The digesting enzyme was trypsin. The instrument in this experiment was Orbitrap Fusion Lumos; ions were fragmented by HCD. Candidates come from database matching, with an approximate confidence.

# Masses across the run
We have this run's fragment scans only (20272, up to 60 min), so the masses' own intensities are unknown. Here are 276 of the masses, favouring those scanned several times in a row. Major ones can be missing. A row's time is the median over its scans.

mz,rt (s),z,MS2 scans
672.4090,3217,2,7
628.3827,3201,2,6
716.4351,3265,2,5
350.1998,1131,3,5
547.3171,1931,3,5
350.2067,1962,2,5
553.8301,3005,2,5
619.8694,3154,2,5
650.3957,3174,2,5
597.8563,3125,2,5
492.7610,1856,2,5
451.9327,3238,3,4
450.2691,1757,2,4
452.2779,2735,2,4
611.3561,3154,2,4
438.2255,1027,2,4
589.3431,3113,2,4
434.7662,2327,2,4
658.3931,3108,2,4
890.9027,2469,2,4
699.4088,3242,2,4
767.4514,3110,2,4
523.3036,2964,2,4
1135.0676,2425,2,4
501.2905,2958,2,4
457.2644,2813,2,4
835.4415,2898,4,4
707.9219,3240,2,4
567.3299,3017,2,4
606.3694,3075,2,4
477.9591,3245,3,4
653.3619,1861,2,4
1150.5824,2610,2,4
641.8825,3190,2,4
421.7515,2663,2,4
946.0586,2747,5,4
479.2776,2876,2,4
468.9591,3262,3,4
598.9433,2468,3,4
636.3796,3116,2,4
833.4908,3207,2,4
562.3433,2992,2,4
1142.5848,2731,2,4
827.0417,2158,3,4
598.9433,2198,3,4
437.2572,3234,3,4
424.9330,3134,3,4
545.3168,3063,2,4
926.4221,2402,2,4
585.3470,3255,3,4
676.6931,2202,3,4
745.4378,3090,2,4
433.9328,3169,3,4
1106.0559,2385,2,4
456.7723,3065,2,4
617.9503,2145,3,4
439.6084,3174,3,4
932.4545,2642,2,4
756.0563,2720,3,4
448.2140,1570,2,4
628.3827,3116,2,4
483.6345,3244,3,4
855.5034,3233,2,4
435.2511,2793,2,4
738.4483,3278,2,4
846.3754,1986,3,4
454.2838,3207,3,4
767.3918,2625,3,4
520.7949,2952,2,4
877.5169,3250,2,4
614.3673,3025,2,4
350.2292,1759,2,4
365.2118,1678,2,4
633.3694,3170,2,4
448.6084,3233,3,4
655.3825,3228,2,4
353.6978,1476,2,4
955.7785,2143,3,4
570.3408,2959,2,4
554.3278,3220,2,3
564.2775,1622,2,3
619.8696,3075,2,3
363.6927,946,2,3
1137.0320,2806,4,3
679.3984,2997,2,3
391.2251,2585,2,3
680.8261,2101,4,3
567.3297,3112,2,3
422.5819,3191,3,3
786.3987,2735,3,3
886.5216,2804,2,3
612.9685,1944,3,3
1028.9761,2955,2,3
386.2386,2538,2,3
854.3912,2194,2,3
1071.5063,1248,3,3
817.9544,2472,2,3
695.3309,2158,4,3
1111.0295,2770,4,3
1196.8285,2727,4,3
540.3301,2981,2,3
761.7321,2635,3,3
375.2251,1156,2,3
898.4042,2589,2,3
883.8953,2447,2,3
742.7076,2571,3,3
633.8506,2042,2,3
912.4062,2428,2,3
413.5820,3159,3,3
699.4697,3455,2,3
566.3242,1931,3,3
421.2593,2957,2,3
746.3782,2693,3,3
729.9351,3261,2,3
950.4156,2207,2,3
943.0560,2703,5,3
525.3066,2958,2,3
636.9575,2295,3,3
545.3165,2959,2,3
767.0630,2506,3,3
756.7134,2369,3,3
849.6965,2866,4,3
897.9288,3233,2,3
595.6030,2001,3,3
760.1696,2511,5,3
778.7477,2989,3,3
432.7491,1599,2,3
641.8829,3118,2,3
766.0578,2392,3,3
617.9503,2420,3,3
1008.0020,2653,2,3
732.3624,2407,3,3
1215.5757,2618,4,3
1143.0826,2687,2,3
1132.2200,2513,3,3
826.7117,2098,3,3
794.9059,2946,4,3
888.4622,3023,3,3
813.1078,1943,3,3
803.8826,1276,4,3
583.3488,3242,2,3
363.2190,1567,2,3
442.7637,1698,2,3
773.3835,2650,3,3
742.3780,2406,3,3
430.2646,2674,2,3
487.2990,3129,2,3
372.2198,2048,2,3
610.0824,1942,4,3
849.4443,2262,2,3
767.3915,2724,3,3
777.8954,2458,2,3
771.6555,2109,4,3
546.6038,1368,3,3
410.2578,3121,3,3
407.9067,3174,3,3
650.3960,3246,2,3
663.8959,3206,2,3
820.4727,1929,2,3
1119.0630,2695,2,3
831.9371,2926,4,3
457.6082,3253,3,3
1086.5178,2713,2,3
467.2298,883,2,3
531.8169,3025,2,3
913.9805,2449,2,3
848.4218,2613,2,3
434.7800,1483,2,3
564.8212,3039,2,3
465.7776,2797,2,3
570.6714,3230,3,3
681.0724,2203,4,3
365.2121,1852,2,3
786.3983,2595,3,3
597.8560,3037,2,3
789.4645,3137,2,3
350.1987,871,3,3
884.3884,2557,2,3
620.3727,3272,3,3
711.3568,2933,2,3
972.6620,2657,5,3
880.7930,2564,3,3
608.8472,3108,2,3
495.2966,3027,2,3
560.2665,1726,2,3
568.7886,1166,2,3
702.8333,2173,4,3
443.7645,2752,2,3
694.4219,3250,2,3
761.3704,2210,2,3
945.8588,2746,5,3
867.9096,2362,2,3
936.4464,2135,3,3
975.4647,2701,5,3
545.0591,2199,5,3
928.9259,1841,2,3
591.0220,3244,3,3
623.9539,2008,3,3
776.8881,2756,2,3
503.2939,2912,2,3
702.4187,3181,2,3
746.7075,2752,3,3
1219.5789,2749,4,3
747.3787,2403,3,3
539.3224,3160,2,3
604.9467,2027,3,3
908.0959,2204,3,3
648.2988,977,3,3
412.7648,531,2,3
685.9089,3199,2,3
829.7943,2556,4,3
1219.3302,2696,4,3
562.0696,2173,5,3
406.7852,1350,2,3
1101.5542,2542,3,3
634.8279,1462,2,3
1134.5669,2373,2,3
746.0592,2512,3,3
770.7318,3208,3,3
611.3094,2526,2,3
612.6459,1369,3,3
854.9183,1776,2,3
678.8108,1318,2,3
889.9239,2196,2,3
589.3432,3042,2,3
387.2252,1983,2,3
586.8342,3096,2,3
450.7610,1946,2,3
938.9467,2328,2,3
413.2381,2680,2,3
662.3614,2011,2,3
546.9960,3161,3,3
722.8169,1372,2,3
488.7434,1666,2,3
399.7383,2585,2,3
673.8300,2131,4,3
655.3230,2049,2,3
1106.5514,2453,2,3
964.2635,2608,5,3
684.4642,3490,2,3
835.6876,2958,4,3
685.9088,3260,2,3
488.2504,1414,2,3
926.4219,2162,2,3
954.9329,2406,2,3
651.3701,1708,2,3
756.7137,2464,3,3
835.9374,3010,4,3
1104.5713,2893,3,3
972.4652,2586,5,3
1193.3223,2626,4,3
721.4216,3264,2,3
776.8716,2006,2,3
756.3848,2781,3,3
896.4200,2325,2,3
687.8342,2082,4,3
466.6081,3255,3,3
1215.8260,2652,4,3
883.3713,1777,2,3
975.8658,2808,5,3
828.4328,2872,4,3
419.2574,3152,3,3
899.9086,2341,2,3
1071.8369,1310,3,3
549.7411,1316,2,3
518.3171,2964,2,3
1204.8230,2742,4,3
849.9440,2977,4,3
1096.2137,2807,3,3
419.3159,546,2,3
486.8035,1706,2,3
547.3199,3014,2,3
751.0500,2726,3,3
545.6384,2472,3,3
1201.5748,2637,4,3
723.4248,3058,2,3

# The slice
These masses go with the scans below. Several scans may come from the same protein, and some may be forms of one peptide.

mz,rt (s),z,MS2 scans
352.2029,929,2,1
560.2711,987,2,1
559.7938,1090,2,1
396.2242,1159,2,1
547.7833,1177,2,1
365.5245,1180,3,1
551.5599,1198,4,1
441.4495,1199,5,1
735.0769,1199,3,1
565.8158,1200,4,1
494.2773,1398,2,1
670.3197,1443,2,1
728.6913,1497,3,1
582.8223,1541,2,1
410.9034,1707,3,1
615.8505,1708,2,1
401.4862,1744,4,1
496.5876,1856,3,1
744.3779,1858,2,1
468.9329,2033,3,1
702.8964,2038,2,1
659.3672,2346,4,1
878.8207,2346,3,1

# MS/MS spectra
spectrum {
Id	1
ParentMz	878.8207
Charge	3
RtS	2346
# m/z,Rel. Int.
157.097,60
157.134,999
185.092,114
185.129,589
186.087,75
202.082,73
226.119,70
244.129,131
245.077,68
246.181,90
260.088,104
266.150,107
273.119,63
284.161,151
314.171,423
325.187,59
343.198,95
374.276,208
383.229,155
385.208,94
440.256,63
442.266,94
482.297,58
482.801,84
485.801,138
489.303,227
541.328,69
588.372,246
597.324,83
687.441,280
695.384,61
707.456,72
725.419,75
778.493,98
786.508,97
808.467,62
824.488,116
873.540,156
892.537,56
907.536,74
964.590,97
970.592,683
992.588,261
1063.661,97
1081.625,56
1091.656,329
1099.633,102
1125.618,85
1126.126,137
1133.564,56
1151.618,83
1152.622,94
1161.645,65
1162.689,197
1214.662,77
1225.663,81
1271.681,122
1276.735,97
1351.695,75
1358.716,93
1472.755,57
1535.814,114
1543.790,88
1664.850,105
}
Identified fragments:
ion	m/z
a2	157.134
y9	970.592
b2	185.129
b3	314.171
b10	1091.656
y6	687.441
b9	992.588
y5	588.372
y4	489.303
y3	374.276
b11	1162.689
y8	873.540
PSVV internal	383.229
PSV internal	284.161
y9++	485.801
y21++ M+1	1126.126
DK internal	244.129
y12	1271.681
PS internal	185.092
b15	1535.814
PSV-H2O internal	266.150
b16	1664.850
SGD internal	260.088
y10	1099.633
y7	786.508
b12	1276.735
a9	964.590
a10	1063.661
VDK internal	343.198
b4	385.208
VVDK internal	442.266
y22-NH3++	1152.622
y13	1358.716
y2	246.181
y15	1543.790
y21++	1125.618
PSVVVD internal	597.324
y23++	1225.663
y11	1214.662
AN internal	186.087
NS internal	202.082
PLRQIV internal	707.456
DE internal	245.077
b8++	440.256
ANS internal	273.119
PS-CO internal	157.097
PSVVV internal	482.297
y14	1472.755
y10-H2O	1081.625
Sequences that fit:
* AIEAPLRQIVANSGDEPSVVVDKVK (very high)

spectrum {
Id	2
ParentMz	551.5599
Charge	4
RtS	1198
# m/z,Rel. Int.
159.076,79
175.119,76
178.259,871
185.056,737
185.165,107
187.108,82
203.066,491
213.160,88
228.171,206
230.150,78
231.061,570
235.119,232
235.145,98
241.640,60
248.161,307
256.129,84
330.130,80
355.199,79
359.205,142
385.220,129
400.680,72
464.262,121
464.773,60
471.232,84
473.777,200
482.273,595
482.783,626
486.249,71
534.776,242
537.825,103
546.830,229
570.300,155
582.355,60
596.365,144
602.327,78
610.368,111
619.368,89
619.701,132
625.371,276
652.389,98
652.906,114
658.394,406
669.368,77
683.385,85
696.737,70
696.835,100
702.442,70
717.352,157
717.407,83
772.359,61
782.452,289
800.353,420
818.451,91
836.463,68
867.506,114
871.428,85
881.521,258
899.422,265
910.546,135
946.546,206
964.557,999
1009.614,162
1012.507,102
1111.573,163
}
Identified fragments:
ion	m/z
y9	964.557
y9++	482.783
y4	482.273
b2	231.061
a2	203.066
b7	800.353
y18+++	658.394
y2	248.161
y17+++	625.371
b8	899.422
PH internal	235.119
y10++	546.830
VK internal	228.171
y9-H2O	946.546
y9-H2O++	473.777
b10	1111.573
y11++	596.365
y3	385.220
y4-H2O	464.262
y12++	652.906
y8	867.506
y5	610.368
VL-CO internal	185.165
y10-H2O++	537.825
b9	1012.507
VL internal	213.160
a8	871.428
PGT internal	256.129
ERGQ internal	471.232
b3	330.130
GT internal	159.076
PGTV internal	355.199
y2-H2O	230.150
b7++	400.680
y13++	702.442
y19+++	696.737
a7	772.359
y4++	241.640
y16+++	582.355
Sequences that fit:
* DDVERGQVLVKPGTVKPHTK (very high)

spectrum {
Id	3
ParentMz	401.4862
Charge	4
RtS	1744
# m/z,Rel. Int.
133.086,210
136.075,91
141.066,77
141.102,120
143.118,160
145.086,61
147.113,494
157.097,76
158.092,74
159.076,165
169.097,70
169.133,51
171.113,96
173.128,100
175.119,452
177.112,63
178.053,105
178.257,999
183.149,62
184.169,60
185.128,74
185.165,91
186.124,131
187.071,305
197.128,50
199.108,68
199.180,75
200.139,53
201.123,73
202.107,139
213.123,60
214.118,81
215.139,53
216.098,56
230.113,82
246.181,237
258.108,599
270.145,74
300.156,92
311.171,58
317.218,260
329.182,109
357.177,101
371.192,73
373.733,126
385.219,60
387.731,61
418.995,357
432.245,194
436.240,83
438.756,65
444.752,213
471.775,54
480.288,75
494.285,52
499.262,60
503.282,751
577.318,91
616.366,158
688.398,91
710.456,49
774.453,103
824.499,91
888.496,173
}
Identified fragments:
ion	m/z
y5	503.282
ADA internal	258.108
y1	147.113
y3	317.218
y2	246.181
b8++	444.752
y4	432.245
b8	888.496
y6	616.366
b7	774.453
ADAV internal	357.177
LAD internal	300.156
b8-CH4SO	824.499
b8-NH3++	436.240
LADA internal	371.192
b7++	387.731
b9++	494.285
b7-CH4SO	710.456
Sequences that fit:
* KKM(ox)LTGVNVLADAVK (very high)

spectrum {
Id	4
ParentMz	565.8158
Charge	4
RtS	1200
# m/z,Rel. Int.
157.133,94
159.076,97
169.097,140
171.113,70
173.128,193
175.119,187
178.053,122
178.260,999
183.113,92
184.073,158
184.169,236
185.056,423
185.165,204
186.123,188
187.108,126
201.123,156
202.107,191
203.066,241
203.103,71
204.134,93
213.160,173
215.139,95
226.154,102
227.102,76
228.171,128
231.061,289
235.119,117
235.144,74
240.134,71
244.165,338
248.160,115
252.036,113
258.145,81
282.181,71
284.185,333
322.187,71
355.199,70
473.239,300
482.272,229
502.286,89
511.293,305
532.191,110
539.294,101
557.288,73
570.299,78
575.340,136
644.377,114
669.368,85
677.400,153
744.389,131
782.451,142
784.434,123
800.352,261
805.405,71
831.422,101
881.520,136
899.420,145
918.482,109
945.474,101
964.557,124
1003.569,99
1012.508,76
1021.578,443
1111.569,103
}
Identified fragments:
ion	m/z
y9	1021.578
y9++	511.293
b2	231.061
b7	800.352
a2	203.066
y4	482.272
y18+++	677.400
b8	899.420
y10++	575.340
y2	248.160
y17+++	644.377
b10	1111.569
y9-H2O	1003.569
y9-H2O++	502.286
GTV internal	258.145
b9	1012.508
GTV-H2O internal	240.134
PGTV internal	355.199
Sequences that fit:
* DDVERGQVLVKPGTVK(cam)PHTK (very low)
* DDVERGQVLVKPGTVKPH(cam)TK (very low)

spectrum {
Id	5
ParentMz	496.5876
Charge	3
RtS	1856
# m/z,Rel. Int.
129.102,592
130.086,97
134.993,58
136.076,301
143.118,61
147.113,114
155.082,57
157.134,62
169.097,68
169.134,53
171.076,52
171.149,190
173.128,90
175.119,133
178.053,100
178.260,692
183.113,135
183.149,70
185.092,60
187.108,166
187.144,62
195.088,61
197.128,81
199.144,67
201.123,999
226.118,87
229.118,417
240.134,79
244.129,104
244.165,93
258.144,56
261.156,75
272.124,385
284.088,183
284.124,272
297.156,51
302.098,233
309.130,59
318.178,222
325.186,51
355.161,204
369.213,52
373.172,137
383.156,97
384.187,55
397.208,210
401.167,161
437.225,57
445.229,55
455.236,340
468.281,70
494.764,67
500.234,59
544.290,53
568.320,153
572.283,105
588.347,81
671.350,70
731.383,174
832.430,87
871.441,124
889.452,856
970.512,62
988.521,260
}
Identified fragments:
ion	m/z
a2	201.123
y8	889.452
y1-H2O	129.102
b2	229.118
GDV internal	272.124
y4	455.236
immonium Y	136.076
y9	988.521
EGD internal	302.098
y3	318.178
VV-CO internal	171.149
EGD-H2O internal	284.088
y6	731.383
b4	401.167
y5	568.320
a4	373.172
y8-H2O	871.441
y1	147.113
y2-NH3	244.129
b4-H2O	383.156
y1-NH3	130.086
y7	832.430
y2	261.156
VV internal	199.144
y9++	494.764
y9-H2O	970.512
HG internal	195.088
b5	500.234
HGN internal	309.130
y4-H2O	437.225
a3	258.144
y8++	445.229
Sequences that fit:
* VEGDVVGTYLHGNK (very high)

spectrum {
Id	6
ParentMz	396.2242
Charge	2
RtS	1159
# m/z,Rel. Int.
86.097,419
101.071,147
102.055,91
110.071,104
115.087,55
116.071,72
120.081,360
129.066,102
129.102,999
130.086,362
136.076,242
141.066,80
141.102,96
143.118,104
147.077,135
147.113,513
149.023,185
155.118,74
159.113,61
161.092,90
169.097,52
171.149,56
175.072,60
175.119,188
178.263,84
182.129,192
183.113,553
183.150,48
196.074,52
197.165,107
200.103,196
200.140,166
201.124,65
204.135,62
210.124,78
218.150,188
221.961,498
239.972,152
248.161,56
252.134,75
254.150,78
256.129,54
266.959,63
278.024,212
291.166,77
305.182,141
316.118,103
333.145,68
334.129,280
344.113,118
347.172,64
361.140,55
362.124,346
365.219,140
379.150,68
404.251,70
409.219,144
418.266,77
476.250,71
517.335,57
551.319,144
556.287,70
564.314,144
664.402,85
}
Identified fragments:
ion	m/z
y1-H2O	129.102
y1	147.113
y1-NH3	130.086
immonium F	120.081
y2	218.150
a2	200.140
a1	101.071
b4-H2O	409.219
y5	564.314
y3	365.219
b2-H2O	210.124
y4-NH3	476.250
b5-H2O	556.287
y2-NH3	201.124
AQF internal	347.172
Sequences that fit:
* QVAQFAK (very high)
Probable second peptide in the scan: KIFVGTK [z=2] - y2 248.161, y3 305.182, y4 404.251, y5 551.319, y6 664.402

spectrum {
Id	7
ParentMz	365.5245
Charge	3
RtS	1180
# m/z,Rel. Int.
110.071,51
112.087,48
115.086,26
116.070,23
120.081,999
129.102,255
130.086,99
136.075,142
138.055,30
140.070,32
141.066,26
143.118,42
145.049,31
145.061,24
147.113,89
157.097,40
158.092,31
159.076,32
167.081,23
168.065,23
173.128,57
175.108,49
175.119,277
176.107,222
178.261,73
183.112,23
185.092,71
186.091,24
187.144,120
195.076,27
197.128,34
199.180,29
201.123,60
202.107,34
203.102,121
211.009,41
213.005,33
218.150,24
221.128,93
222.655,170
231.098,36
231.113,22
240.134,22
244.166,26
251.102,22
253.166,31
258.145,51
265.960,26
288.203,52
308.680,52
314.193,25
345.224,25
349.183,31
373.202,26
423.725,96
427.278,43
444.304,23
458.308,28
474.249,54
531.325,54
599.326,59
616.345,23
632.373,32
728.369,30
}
Identified fragments:
ion	m/z
immonium F	120.081
y1	175.119
y3++	222.655
TT internal	203.102
y7++	423.725
a2	221.128
TT-H2O internal	185.092
y5-NH3	599.326
y8++	474.249
y5++	308.680
TT-CO internal	175.108
immonium R-NH3	112.087
y3-NH3	427.278
TE internal	231.098
y1-NH3	158.092
y6-NH3	728.369
y6++	373.202
y2-NH3	314.193
y3	444.304
b2-H2O	231.113
Sequences that fit:
* FTTEGDLRR (very high)

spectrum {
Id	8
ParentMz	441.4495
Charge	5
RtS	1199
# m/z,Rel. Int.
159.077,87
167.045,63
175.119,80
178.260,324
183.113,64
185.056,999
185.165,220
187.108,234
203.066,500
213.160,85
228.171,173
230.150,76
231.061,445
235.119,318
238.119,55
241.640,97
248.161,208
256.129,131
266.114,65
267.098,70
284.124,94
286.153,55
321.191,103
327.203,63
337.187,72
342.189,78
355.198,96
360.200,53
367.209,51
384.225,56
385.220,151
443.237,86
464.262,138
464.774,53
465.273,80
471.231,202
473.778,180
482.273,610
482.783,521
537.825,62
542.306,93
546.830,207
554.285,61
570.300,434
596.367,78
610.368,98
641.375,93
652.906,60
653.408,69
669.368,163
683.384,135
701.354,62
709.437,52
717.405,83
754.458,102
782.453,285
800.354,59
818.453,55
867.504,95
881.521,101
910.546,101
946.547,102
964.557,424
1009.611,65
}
Same neutral mass as scan 2, at another charge and at about the same time. Shared peaks include that scan's y4++, y5, y8, y9, y9++, y10++, y11++ and y12++.
Identified fragments:
ion	m/z
y4	482.273
y9++	482.783
a2	203.066
b2	231.061
y9	964.557
PH internal	235.119
VL-CO internal	185.165
y2	248.161
y10++	546.830
ERGQ internal	471.231
y9-H2O++	473.778
VK internal	228.171
y3	385.220
y4-H2O	464.262
PGT internal	256.129
y9-H2O	946.547
y5	610.368
y4++	241.640
PGTV internal	355.198
y8	867.504
GT internal	159.077
VL internal	213.160
RGQ internal	342.189
y11++	596.367
y2-H2O	230.150
y12++ M+1	653.408
y10-H2O++	537.825
y12++	652.906
b7	800.354
KPGT internal	384.225
PGT-H2O internal	238.119
ER internal	286.153
y6	709.437
y3-H2O	367.209
Sequences that fit:
* DDVERGQVLVKPGTVKPHTK (very high)

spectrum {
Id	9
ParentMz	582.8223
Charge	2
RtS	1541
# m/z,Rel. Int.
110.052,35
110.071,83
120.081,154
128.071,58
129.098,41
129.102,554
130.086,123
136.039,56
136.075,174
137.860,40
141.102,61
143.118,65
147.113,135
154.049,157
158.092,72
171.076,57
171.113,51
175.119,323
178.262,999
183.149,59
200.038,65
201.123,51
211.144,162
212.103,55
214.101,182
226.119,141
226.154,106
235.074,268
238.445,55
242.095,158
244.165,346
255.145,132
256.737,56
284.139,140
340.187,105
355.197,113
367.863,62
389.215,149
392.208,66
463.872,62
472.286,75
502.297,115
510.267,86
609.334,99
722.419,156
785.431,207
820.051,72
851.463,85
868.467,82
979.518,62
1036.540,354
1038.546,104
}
Identified fragments:
ion	m/z
y10	1036.540
y1	175.119
y6	722.419
immonium F	120.081
b3-NH3	226.119
y5	609.334
y4	510.267
y7	851.463
y1-NH3	158.092
y9	979.518
Sequences that fit:
* KGGAEIVSFTR (very high)

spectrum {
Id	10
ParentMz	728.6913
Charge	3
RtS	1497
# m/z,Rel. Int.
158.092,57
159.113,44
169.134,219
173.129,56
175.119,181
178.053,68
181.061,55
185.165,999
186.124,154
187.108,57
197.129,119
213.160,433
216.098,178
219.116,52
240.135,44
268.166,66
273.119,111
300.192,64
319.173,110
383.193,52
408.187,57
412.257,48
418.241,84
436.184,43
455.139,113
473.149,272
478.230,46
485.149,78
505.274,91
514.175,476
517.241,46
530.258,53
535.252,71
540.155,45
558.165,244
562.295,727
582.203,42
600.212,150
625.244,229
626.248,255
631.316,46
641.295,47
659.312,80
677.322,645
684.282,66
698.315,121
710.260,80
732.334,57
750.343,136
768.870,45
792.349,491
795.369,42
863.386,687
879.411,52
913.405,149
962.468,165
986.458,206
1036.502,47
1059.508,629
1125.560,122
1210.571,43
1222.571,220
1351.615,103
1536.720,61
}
Identified fragments:
ion	m/z
a2	185.165
y6	562.295
y9	863.386
y7	677.322
y11	1059.508
y8	792.349
b2	213.160
y12	1222.571
PV-CO internal	169.134
y19++	986.458
y1	175.119
SQ internal	216.098
GK internal	186.124
b10	1125.560
PV internal	197.129
SQG internal	273.119
y3	319.173
y13	1351.615
y5	505.274
y4	418.241
y7-H2O	659.312
PVA internal	268.166
b3	300.192
y15	1536.720
VS internal	187.108
y1-NH3	158.092
y11++	530.258
PVAD internal	383.193
YGKE internal	478.230
y15++	768.870
VS-CO internal	159.113
SQGY internal	436.184
Sequences that fit:
* IVSQGYGKEYPVADN(deam)GSVSGR (very high)

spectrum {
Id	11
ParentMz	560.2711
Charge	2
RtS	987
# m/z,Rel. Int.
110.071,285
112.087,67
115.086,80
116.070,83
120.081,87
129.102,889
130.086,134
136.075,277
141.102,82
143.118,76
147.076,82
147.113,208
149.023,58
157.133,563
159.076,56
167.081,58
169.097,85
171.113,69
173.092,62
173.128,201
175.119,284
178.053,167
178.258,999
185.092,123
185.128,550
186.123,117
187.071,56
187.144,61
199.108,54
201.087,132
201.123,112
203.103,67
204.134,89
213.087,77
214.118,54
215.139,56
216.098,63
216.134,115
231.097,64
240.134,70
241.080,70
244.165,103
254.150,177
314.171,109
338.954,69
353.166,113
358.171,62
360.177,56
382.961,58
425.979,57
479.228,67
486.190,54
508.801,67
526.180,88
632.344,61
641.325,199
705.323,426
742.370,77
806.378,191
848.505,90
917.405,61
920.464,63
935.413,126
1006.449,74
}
Identified fragments:
ion	m/z
y1-H2O	129.102
a2	157.133
b2	185.128
y6	705.323
y1	147.113
y6-CH4SO	641.325
y7	806.378
y1-NH3	130.086
y8	935.413
y2-H2O	186.123
y6++	353.166
b3	314.171
y2	204.134
y7-CH4SO	742.370
y9	1006.449
y4	479.228
y8-H2O	917.405
Sequences that fit:
* LAETPEM(ox)QGK (very high)

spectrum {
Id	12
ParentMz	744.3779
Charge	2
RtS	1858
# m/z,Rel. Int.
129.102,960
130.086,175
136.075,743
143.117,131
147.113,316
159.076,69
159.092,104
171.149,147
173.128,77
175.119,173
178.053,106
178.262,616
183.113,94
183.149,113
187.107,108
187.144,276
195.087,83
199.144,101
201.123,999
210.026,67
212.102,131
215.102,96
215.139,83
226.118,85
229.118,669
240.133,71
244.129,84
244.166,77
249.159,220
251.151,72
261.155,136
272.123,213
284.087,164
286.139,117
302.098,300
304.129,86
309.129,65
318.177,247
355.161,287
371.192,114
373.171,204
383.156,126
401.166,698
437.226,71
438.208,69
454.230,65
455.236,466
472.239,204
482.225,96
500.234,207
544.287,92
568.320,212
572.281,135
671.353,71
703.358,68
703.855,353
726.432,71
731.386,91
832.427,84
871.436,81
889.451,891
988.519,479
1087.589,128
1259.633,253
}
The same neutral mass as scan 5, in a different charge state and at about the same time. The peaks in common include that scan's y2, y3, y4, y5, y6, y7, y8 and y9.
Identified fragments:
ion	m/z
a2	201.123
y1-H2O	129.102
y8	889.451
immonium Y	136.075
b4	401.166
b2	229.118
y9	988.519
y4	455.236
y1	147.113
EGD internal	302.098
y12	1259.633
y3	318.177
GDV internal	272.123
y5	568.320
b5	500.234
a4	373.171
a5	472.239
y1-NH3	130.086
EGD-H2O internal	284.087
VV-CO internal	171.149
y2	261.155
y10	1087.589
b4-H2O	383.156
b3	286.139
GDVV internal	371.192
DV-CO internal	187.107
VV internal	199.144
b5-H2O	482.225
DV internal	215.102
y6	731.386
y2-NH3	244.129
y7	832.427
HG internal	195.087
y8-H2O	871.436
LH internal	251.151
y4-H2O	437.226
GT internal	159.076
y4-NH3	438.208
HGN internal	309.129
Sequences that fit:
* VEGDVVGTYLHGNK (very high)

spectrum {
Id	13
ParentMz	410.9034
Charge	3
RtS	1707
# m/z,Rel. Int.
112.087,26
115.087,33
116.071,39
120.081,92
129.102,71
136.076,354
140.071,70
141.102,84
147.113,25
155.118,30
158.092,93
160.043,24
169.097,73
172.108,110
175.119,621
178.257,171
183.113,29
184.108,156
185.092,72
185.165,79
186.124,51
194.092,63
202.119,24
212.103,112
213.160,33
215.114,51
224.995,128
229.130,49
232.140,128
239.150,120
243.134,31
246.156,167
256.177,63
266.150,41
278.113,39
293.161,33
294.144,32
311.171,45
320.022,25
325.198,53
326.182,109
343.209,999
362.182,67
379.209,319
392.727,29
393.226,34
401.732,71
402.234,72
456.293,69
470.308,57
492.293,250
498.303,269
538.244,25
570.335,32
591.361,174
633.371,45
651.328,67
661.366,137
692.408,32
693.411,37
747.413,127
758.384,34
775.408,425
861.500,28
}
Identified fragments:
ion	m/z
y3	343.209
y1	175.119
b6	775.408
immonium Y	136.076
b4	498.303
y2	246.156
b5	661.366
a6	747.413
b2-NH3	239.150
y3++	172.108
y3-NH3	326.182
y1-NH3	158.092
b2-NH3++	120.081
PA-CO internal	141.102
PA internal	169.097
y4	456.293
b2	256.177
a4	470.308
y3-H2O	325.198
y2-NH3	229.130
a5	633.371
YN internal	278.113
b6-NH3	758.384
y5	570.335
LE internal	243.134
immonium R-NH3	112.087
Sequences that fit:
* VRLEYNIPAR (very high)

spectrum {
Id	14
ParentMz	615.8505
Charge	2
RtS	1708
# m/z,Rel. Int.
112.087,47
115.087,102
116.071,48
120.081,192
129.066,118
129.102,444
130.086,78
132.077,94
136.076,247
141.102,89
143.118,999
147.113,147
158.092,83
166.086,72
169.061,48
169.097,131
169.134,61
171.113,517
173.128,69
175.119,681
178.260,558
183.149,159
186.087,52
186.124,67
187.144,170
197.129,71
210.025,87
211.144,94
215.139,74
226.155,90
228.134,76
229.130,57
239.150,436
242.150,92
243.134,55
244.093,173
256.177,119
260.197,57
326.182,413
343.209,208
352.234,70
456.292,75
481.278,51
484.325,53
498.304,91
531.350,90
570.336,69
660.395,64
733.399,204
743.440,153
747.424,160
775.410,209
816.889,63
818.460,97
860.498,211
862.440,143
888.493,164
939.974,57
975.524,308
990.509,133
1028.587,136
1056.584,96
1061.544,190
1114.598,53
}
The same neutral mass as scan 13, at another charge and at about the same time. Shared peaks include scan 13's b2, b4, b6, y1, y3, y4 and y5.
Identified fragments:
ion	m/z
y1	175.119
b2-NH3	239.150
y3-NH3	326.182
y8	975.524
immonium Y	136.076
a7	860.498
b6	775.410
y3	343.209
y6	733.399
b7	888.493
y7	862.440
a9	1028.587
b2	256.177
b9	1056.584
b4	498.304
y1-NH3	158.092
y4	456.292
b3-NH3	352.234
y5	570.336
y2-NH3	229.130
y9-NH3	1114.598
b4-NH3	481.278
immonium R-NH3	112.087
Sequences that fit:
* VRLEYNIPAR (very high)

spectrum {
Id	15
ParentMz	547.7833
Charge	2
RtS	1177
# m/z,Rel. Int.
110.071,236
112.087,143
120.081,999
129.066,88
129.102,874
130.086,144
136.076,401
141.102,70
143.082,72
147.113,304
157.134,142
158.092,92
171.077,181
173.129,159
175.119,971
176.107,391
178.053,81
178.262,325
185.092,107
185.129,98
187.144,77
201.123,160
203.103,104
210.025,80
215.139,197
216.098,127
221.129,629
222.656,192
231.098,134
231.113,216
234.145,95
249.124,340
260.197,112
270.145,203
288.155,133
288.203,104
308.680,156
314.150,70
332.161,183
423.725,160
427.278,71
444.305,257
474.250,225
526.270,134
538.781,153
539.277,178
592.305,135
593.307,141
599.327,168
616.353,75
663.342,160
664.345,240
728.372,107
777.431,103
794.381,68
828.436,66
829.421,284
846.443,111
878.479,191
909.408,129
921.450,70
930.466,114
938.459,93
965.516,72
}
The same neutral mass as scan 7, at another charge and at about the same time. Shared peaks include that scan's y1, y3, y5++, y7++ and y8++.
Identified fragments:
ion	m/z
immonium F	120.081
y1	175.119
a2	221.129
b2	249.124
y7-NH3	829.421
y3	444.305
y8++	474.250
b2-H2O	231.113
b3-H2O	332.161
p-H2O++ M+1	539.277
y5-NH3	599.327
y7++	423.725
y5++	308.680
p-H2O++	538.781
immonium R-NH3	112.087
TE internal	231.098
y8-NH3	930.466
y7	846.443
TT-H2O internal	185.092
y6-NH3	728.372
TT internal	203.103
y1-NH3	158.092
y5	616.353
y3-NH3	427.278
y7-H2O	828.436
Sequences that fit:
* FTTEGDLRR (very high)

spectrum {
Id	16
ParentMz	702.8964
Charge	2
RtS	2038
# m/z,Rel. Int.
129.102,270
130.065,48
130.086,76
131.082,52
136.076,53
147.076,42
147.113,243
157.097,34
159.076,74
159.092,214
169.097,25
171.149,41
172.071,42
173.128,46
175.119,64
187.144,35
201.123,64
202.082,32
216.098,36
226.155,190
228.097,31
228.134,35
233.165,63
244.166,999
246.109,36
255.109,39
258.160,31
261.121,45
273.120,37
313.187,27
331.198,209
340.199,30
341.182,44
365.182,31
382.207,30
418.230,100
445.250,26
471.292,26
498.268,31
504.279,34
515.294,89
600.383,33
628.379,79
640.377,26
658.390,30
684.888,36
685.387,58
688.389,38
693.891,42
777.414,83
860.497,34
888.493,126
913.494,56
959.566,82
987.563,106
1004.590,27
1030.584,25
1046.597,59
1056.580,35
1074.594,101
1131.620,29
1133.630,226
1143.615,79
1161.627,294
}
Identified fragments:
ion	m/z
y2	244.166
b11	1161.627
y1-H2O	129.102
y1	147.113
a11	1133.630
y3	331.198
y2-H2O	226.155
b8	888.493
b9	987.563
b10	1074.594
y4	418.230
b5	515.294
y7	777.414
a9	959.566
b11-H2O	1143.615
b6	628.379
y1-NH3	130.086
b2	159.076
SI internal	201.123
y9	1046.597
immonium Y	136.076
a2	131.082
SI-CO internal	173.128
b4-H2O	341.182
p-H2O++	693.891
b3	246.109
b10-H2O	1056.580
a8	860.497
a6	600.383
b5-NH3	498.268
b3-H2O	228.097
y3-H2O	313.187
Sequences that fit:
* SASIRIPYVSSPK (very high)

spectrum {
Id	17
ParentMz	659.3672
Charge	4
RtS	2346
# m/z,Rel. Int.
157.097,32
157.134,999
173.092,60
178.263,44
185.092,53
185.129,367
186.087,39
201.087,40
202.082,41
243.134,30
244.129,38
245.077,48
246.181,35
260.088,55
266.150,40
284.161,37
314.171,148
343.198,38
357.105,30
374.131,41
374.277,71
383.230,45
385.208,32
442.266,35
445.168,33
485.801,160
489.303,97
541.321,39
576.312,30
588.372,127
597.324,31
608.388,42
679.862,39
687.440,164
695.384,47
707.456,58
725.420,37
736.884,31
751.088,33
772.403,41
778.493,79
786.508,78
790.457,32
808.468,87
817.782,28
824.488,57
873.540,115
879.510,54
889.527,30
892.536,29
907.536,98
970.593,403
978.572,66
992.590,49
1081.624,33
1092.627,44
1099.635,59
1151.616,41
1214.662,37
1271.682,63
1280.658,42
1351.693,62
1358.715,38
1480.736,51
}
Same neutral mass as scan 1, at another charge and at about the same time. Shared peaks include that scan's y7, y8, y9, y9++, y10, y11, y12 and y13.
Identified fragments:
ion	m/z
a2	157.134
y9	970.593
b2	185.129
y6	687.440
y9++	485.801
b3	314.171
y5	588.372
y8	873.540
y4	489.303
y7	786.508
y3	374.277
y12	1271.682
EA-CO internal	173.092
y10	1099.635
PLRQIV internal	707.456
SGD internal	260.088
b8	879.510
PS internal	185.092
b9	992.590
DE internal	245.077
PSVV internal	383.230
PLRQI internal	608.388
NSGD internal	374.131
y15++	772.403
NS internal	202.082
EA internal	201.087
PSV-H2O internal	266.150
y10-H2O++	541.321
y13++	679.862
AN internal	186.087
DK internal	244.129
y13	1358.715
VDK internal	343.198
PSV internal	284.161
y11	1214.662
y2	246.181
VVDK internal	442.266
y10-H2O	1081.624
PS-CO internal	157.097
b4	385.208
PSVVVD internal	597.324
y14++	736.884
IE internal	243.134
Sequences that fit:
* AIEAPLRQIVANSGDEPSVVVDKVK (very high)

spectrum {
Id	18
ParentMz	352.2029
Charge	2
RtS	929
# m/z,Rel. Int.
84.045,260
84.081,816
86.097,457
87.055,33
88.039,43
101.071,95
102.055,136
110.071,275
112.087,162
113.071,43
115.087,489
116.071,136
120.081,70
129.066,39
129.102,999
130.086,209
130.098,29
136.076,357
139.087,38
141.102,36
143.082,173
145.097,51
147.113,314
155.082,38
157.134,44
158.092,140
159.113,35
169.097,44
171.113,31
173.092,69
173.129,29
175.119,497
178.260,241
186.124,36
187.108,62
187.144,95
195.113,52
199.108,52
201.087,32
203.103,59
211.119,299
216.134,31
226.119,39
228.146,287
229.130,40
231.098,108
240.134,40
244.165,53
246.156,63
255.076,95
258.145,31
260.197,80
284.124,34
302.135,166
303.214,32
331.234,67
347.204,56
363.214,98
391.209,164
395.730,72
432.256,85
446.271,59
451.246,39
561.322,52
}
Identified fragments:
ion	m/z
y1-H2O	129.102
immonium K-NH3	84.081
a2	115.087
immonium L/I	86.097
y1	147.113
immonium E-H2O	84.045
y1-NH3	130.086
b2	143.082
ATE internal	302.135
immonium E	102.055
y2	260.197
y3	331.234
y5	561.322
b3-H2O	226.119
ATE-H2O internal	284.124
a3	216.134
Sequences that fit:
* AATEALK (high)

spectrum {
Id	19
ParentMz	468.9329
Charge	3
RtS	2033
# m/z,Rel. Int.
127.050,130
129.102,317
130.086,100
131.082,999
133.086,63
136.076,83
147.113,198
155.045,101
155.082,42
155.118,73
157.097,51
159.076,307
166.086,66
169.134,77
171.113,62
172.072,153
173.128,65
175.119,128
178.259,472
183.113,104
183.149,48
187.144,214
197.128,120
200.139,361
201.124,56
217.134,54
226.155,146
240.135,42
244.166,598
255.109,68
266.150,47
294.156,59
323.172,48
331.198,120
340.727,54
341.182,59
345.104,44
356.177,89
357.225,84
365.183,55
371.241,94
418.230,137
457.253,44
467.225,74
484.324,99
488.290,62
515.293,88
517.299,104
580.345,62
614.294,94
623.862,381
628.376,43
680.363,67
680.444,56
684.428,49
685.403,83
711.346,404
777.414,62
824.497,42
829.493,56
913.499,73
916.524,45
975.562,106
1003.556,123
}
Same neutral mass as scan 16, at another charge and at about the same time. Shared peaks include that scan's b2, b5, b6, y1, y2, y3, y4 and y7.
Identified fragments:
ion	m/z
a2	131.082
y2	244.166
y11++	623.862
y1-H2O	129.102
b2	159.076
y1	147.113
y2-H2O	226.155
y4	418.230
y3	331.198
y5	517.299
SI-H2O internal	183.113
y1-NH3	130.086
b5	515.293
SIR internal	357.225
immonium Y	136.076
y6	680.363
SI-CO internal	173.128
y10++	580.345
y7	777.414
b4-H2O	341.182
SI internal	201.124
y3-H2O++	157.097
b6	628.376
Sequences that fit:
* SASIRIPYVSSPK (very high)

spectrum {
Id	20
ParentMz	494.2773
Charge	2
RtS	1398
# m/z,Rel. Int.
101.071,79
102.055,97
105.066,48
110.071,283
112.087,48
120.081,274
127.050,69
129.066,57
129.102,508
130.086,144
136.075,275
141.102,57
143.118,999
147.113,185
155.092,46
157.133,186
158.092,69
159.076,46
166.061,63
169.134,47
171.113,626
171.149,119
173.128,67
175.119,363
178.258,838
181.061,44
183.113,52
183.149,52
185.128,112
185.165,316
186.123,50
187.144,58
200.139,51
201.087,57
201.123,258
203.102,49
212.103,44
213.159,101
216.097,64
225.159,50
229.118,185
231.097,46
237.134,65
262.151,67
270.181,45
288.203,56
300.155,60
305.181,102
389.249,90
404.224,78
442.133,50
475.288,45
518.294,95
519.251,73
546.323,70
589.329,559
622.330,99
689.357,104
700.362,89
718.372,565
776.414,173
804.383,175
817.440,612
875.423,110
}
Identified fragments:
ion	m/z
a2	143.118
b2	171.113
y7	817.440
y6	718.372
y5	589.329
y1	175.119
immonium E	102.055
y4	518.294
y3	389.249
y1-NH3	158.092
y2	288.203
immonium R-NH3	112.087
b3	270.181
Sequences that fit:
* AVVEAETIR (very high)
Probable second peptide in the scan: IADGLDAASR [z=2] - b2 185.128, y2 262.151, b3 300.155, y4 404.224, y5 519.251, y7 689.357, y8 804.383, y9 875.423

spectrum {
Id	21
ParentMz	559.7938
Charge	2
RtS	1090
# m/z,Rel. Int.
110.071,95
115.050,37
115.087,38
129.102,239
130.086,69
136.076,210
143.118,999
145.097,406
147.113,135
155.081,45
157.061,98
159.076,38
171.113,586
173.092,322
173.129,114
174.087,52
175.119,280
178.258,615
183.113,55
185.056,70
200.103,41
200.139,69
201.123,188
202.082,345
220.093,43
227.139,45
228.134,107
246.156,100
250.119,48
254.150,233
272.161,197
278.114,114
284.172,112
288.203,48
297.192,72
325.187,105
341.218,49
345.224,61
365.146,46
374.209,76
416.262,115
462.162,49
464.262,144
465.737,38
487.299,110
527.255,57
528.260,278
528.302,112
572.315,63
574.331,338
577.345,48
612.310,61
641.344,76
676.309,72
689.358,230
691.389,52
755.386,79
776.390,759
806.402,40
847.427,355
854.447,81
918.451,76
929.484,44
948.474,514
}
Identified fragments:
ion	m/z
a2	143.118
y8	776.390
b2	171.113
y10	948.474
TA-CO internal	145.097
y9	847.427
y6	574.331
TA internal	173.092
y1	175.119
b3-H2O	254.150
y7	689.358
b3	272.161
VT internal	201.123
y4	416.262
VT-CO internal	173.129
y5	487.299
b4-H2O	325.187
y2	246.156
y3	345.224
VT-H2O internal	183.113
TA-H2O internal	155.081
AS internal	159.076
y10-H2O++	465.737
Sequences that fit:
* AVTASDSAAVAR (very high)
Probable second peptide in the scan: SNYNLPM(ox)HK [z=2] - y1 147.113, b2 202.082, y2 284.172, b3 365.146, y4 528.260, y5 641.344, y6 755.386, y7 918.451

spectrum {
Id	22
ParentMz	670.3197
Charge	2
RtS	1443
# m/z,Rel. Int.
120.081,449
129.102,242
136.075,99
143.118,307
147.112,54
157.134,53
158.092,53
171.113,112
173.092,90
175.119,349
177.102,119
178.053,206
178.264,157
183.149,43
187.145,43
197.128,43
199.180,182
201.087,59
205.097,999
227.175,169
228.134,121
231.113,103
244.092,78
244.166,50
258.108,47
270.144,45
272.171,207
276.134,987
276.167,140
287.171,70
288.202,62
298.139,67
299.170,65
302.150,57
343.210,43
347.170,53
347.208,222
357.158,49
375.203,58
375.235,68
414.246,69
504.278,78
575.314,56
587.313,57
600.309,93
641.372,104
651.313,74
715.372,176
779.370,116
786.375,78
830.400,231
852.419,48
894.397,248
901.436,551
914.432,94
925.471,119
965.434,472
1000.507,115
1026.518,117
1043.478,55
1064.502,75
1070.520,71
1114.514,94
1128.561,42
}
Identified fragments:
ion	m/z
b2	205.097
b3	276.134
y8-CH4SO	901.436
y8	965.434
immonium F	120.081
y1	175.119
AV-CO internal	143.118
y7	894.397
y7-CH4SO	830.400
a4	347.208
y6-CH4SO	715.372
y2	276.167
GAV internal	228.134
a2	177.102
y6	779.370
y9-CH4SO	1000.507
AV internal	171.113
DQ internal	244.092
y4	504.278
y9	1064.502
y5	651.313
y3	375.235
GAVA internal	299.170
b4	375.203
y5-CH4SO	587.313
y1-NH3	158.092
y11-CH4SO	1128.561
Sequences that fit:
* FGAVADQM(ox)EVTR (very high)

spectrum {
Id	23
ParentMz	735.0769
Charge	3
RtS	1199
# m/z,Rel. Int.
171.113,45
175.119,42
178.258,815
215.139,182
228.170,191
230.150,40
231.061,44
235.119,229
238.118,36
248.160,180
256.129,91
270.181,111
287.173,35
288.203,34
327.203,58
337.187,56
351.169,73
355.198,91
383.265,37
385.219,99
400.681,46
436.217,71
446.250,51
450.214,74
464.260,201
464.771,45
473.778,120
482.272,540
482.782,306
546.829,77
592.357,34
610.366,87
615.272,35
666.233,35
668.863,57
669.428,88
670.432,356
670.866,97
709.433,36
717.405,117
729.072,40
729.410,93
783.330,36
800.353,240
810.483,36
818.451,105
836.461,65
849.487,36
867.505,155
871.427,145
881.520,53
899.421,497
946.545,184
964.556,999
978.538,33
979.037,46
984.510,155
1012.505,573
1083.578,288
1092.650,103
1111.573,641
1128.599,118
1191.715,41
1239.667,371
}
The same neutral mass as scan 2, in a different charge state and at about the same time. Recurring here: that scan's y2, y3, y4, y5, y8, y9, y9++ and y10++.
Identified fragments:
ion	m/z
y9	964.556
b10	1111.573
b9	1012.505
y4	482.272
b8	899.421
b11	1239.667
y9++	482.782
a10	1083.578
b7	800.353
PH internal	235.119
y4-H2O	464.260
VK internal	228.170
y9-H2O	946.545
y2	248.160
y8	867.505
a9	984.510
a8	871.427
y9-H2O++	473.778
y10	1092.650
y3	385.219
p-H2O+++ M+1	729.410
PGTV internal	355.198
PGT internal	256.129
y5	610.366
y10++	546.829
b8++	450.214
b12++	668.863
b7++	400.681
b18++ M+1	979.037
b2	231.061
y11	1191.715
y2-H2O	230.150
p-H2O+++	729.072
y7	810.483
y6	709.433
b7-NH3	783.330
PGT-H2O internal	238.118
y8-H2O	849.487
b5	615.272
y5-H2O	592.357
b18++	978.538
Sequences that fit:
* DDVERGQVLVKPGTVKPHTK (very high)

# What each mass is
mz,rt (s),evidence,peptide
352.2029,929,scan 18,AATEALK
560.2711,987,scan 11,LAETPEM(ox)QGK
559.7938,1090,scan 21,AVTASDSAAVAR
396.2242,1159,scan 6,QVAQFAK
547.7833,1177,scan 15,FTTEGDLRR
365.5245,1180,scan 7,FTTEGDLRR
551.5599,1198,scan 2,DDVERGQVLVKPGTVKPHTK
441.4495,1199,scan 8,DDVERGQVLVKPGTVKPHTK
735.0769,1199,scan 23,DDVERGQVLVKPGTVKPHTK
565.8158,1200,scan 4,DDVERGQVLVKPGTVK(cam)PHTK (only a guess)
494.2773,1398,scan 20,AVVEAETIR
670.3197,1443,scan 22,FGAVADQM(ox)EVTR
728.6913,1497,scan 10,IVSQGYGKEYPVADN(deam)GSVSGR
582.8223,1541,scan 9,KGGAEIVSFTR
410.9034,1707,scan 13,VRLEYNIPAR
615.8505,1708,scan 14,VRLEYNIPAR
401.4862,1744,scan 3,KKM(ox)LTGVNVLADAVK
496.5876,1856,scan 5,VEGDVVGTYLHGNK
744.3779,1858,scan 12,VEGDVVGTYLHGNK
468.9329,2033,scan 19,SASIRIPYVSSPK
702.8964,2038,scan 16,SASIRIPYVSSPK
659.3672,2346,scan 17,AIEAPLRQIVANSGDEPSVVVDKVK
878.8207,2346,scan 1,AIEAPLRQIVANSGDEPSVVVDKVK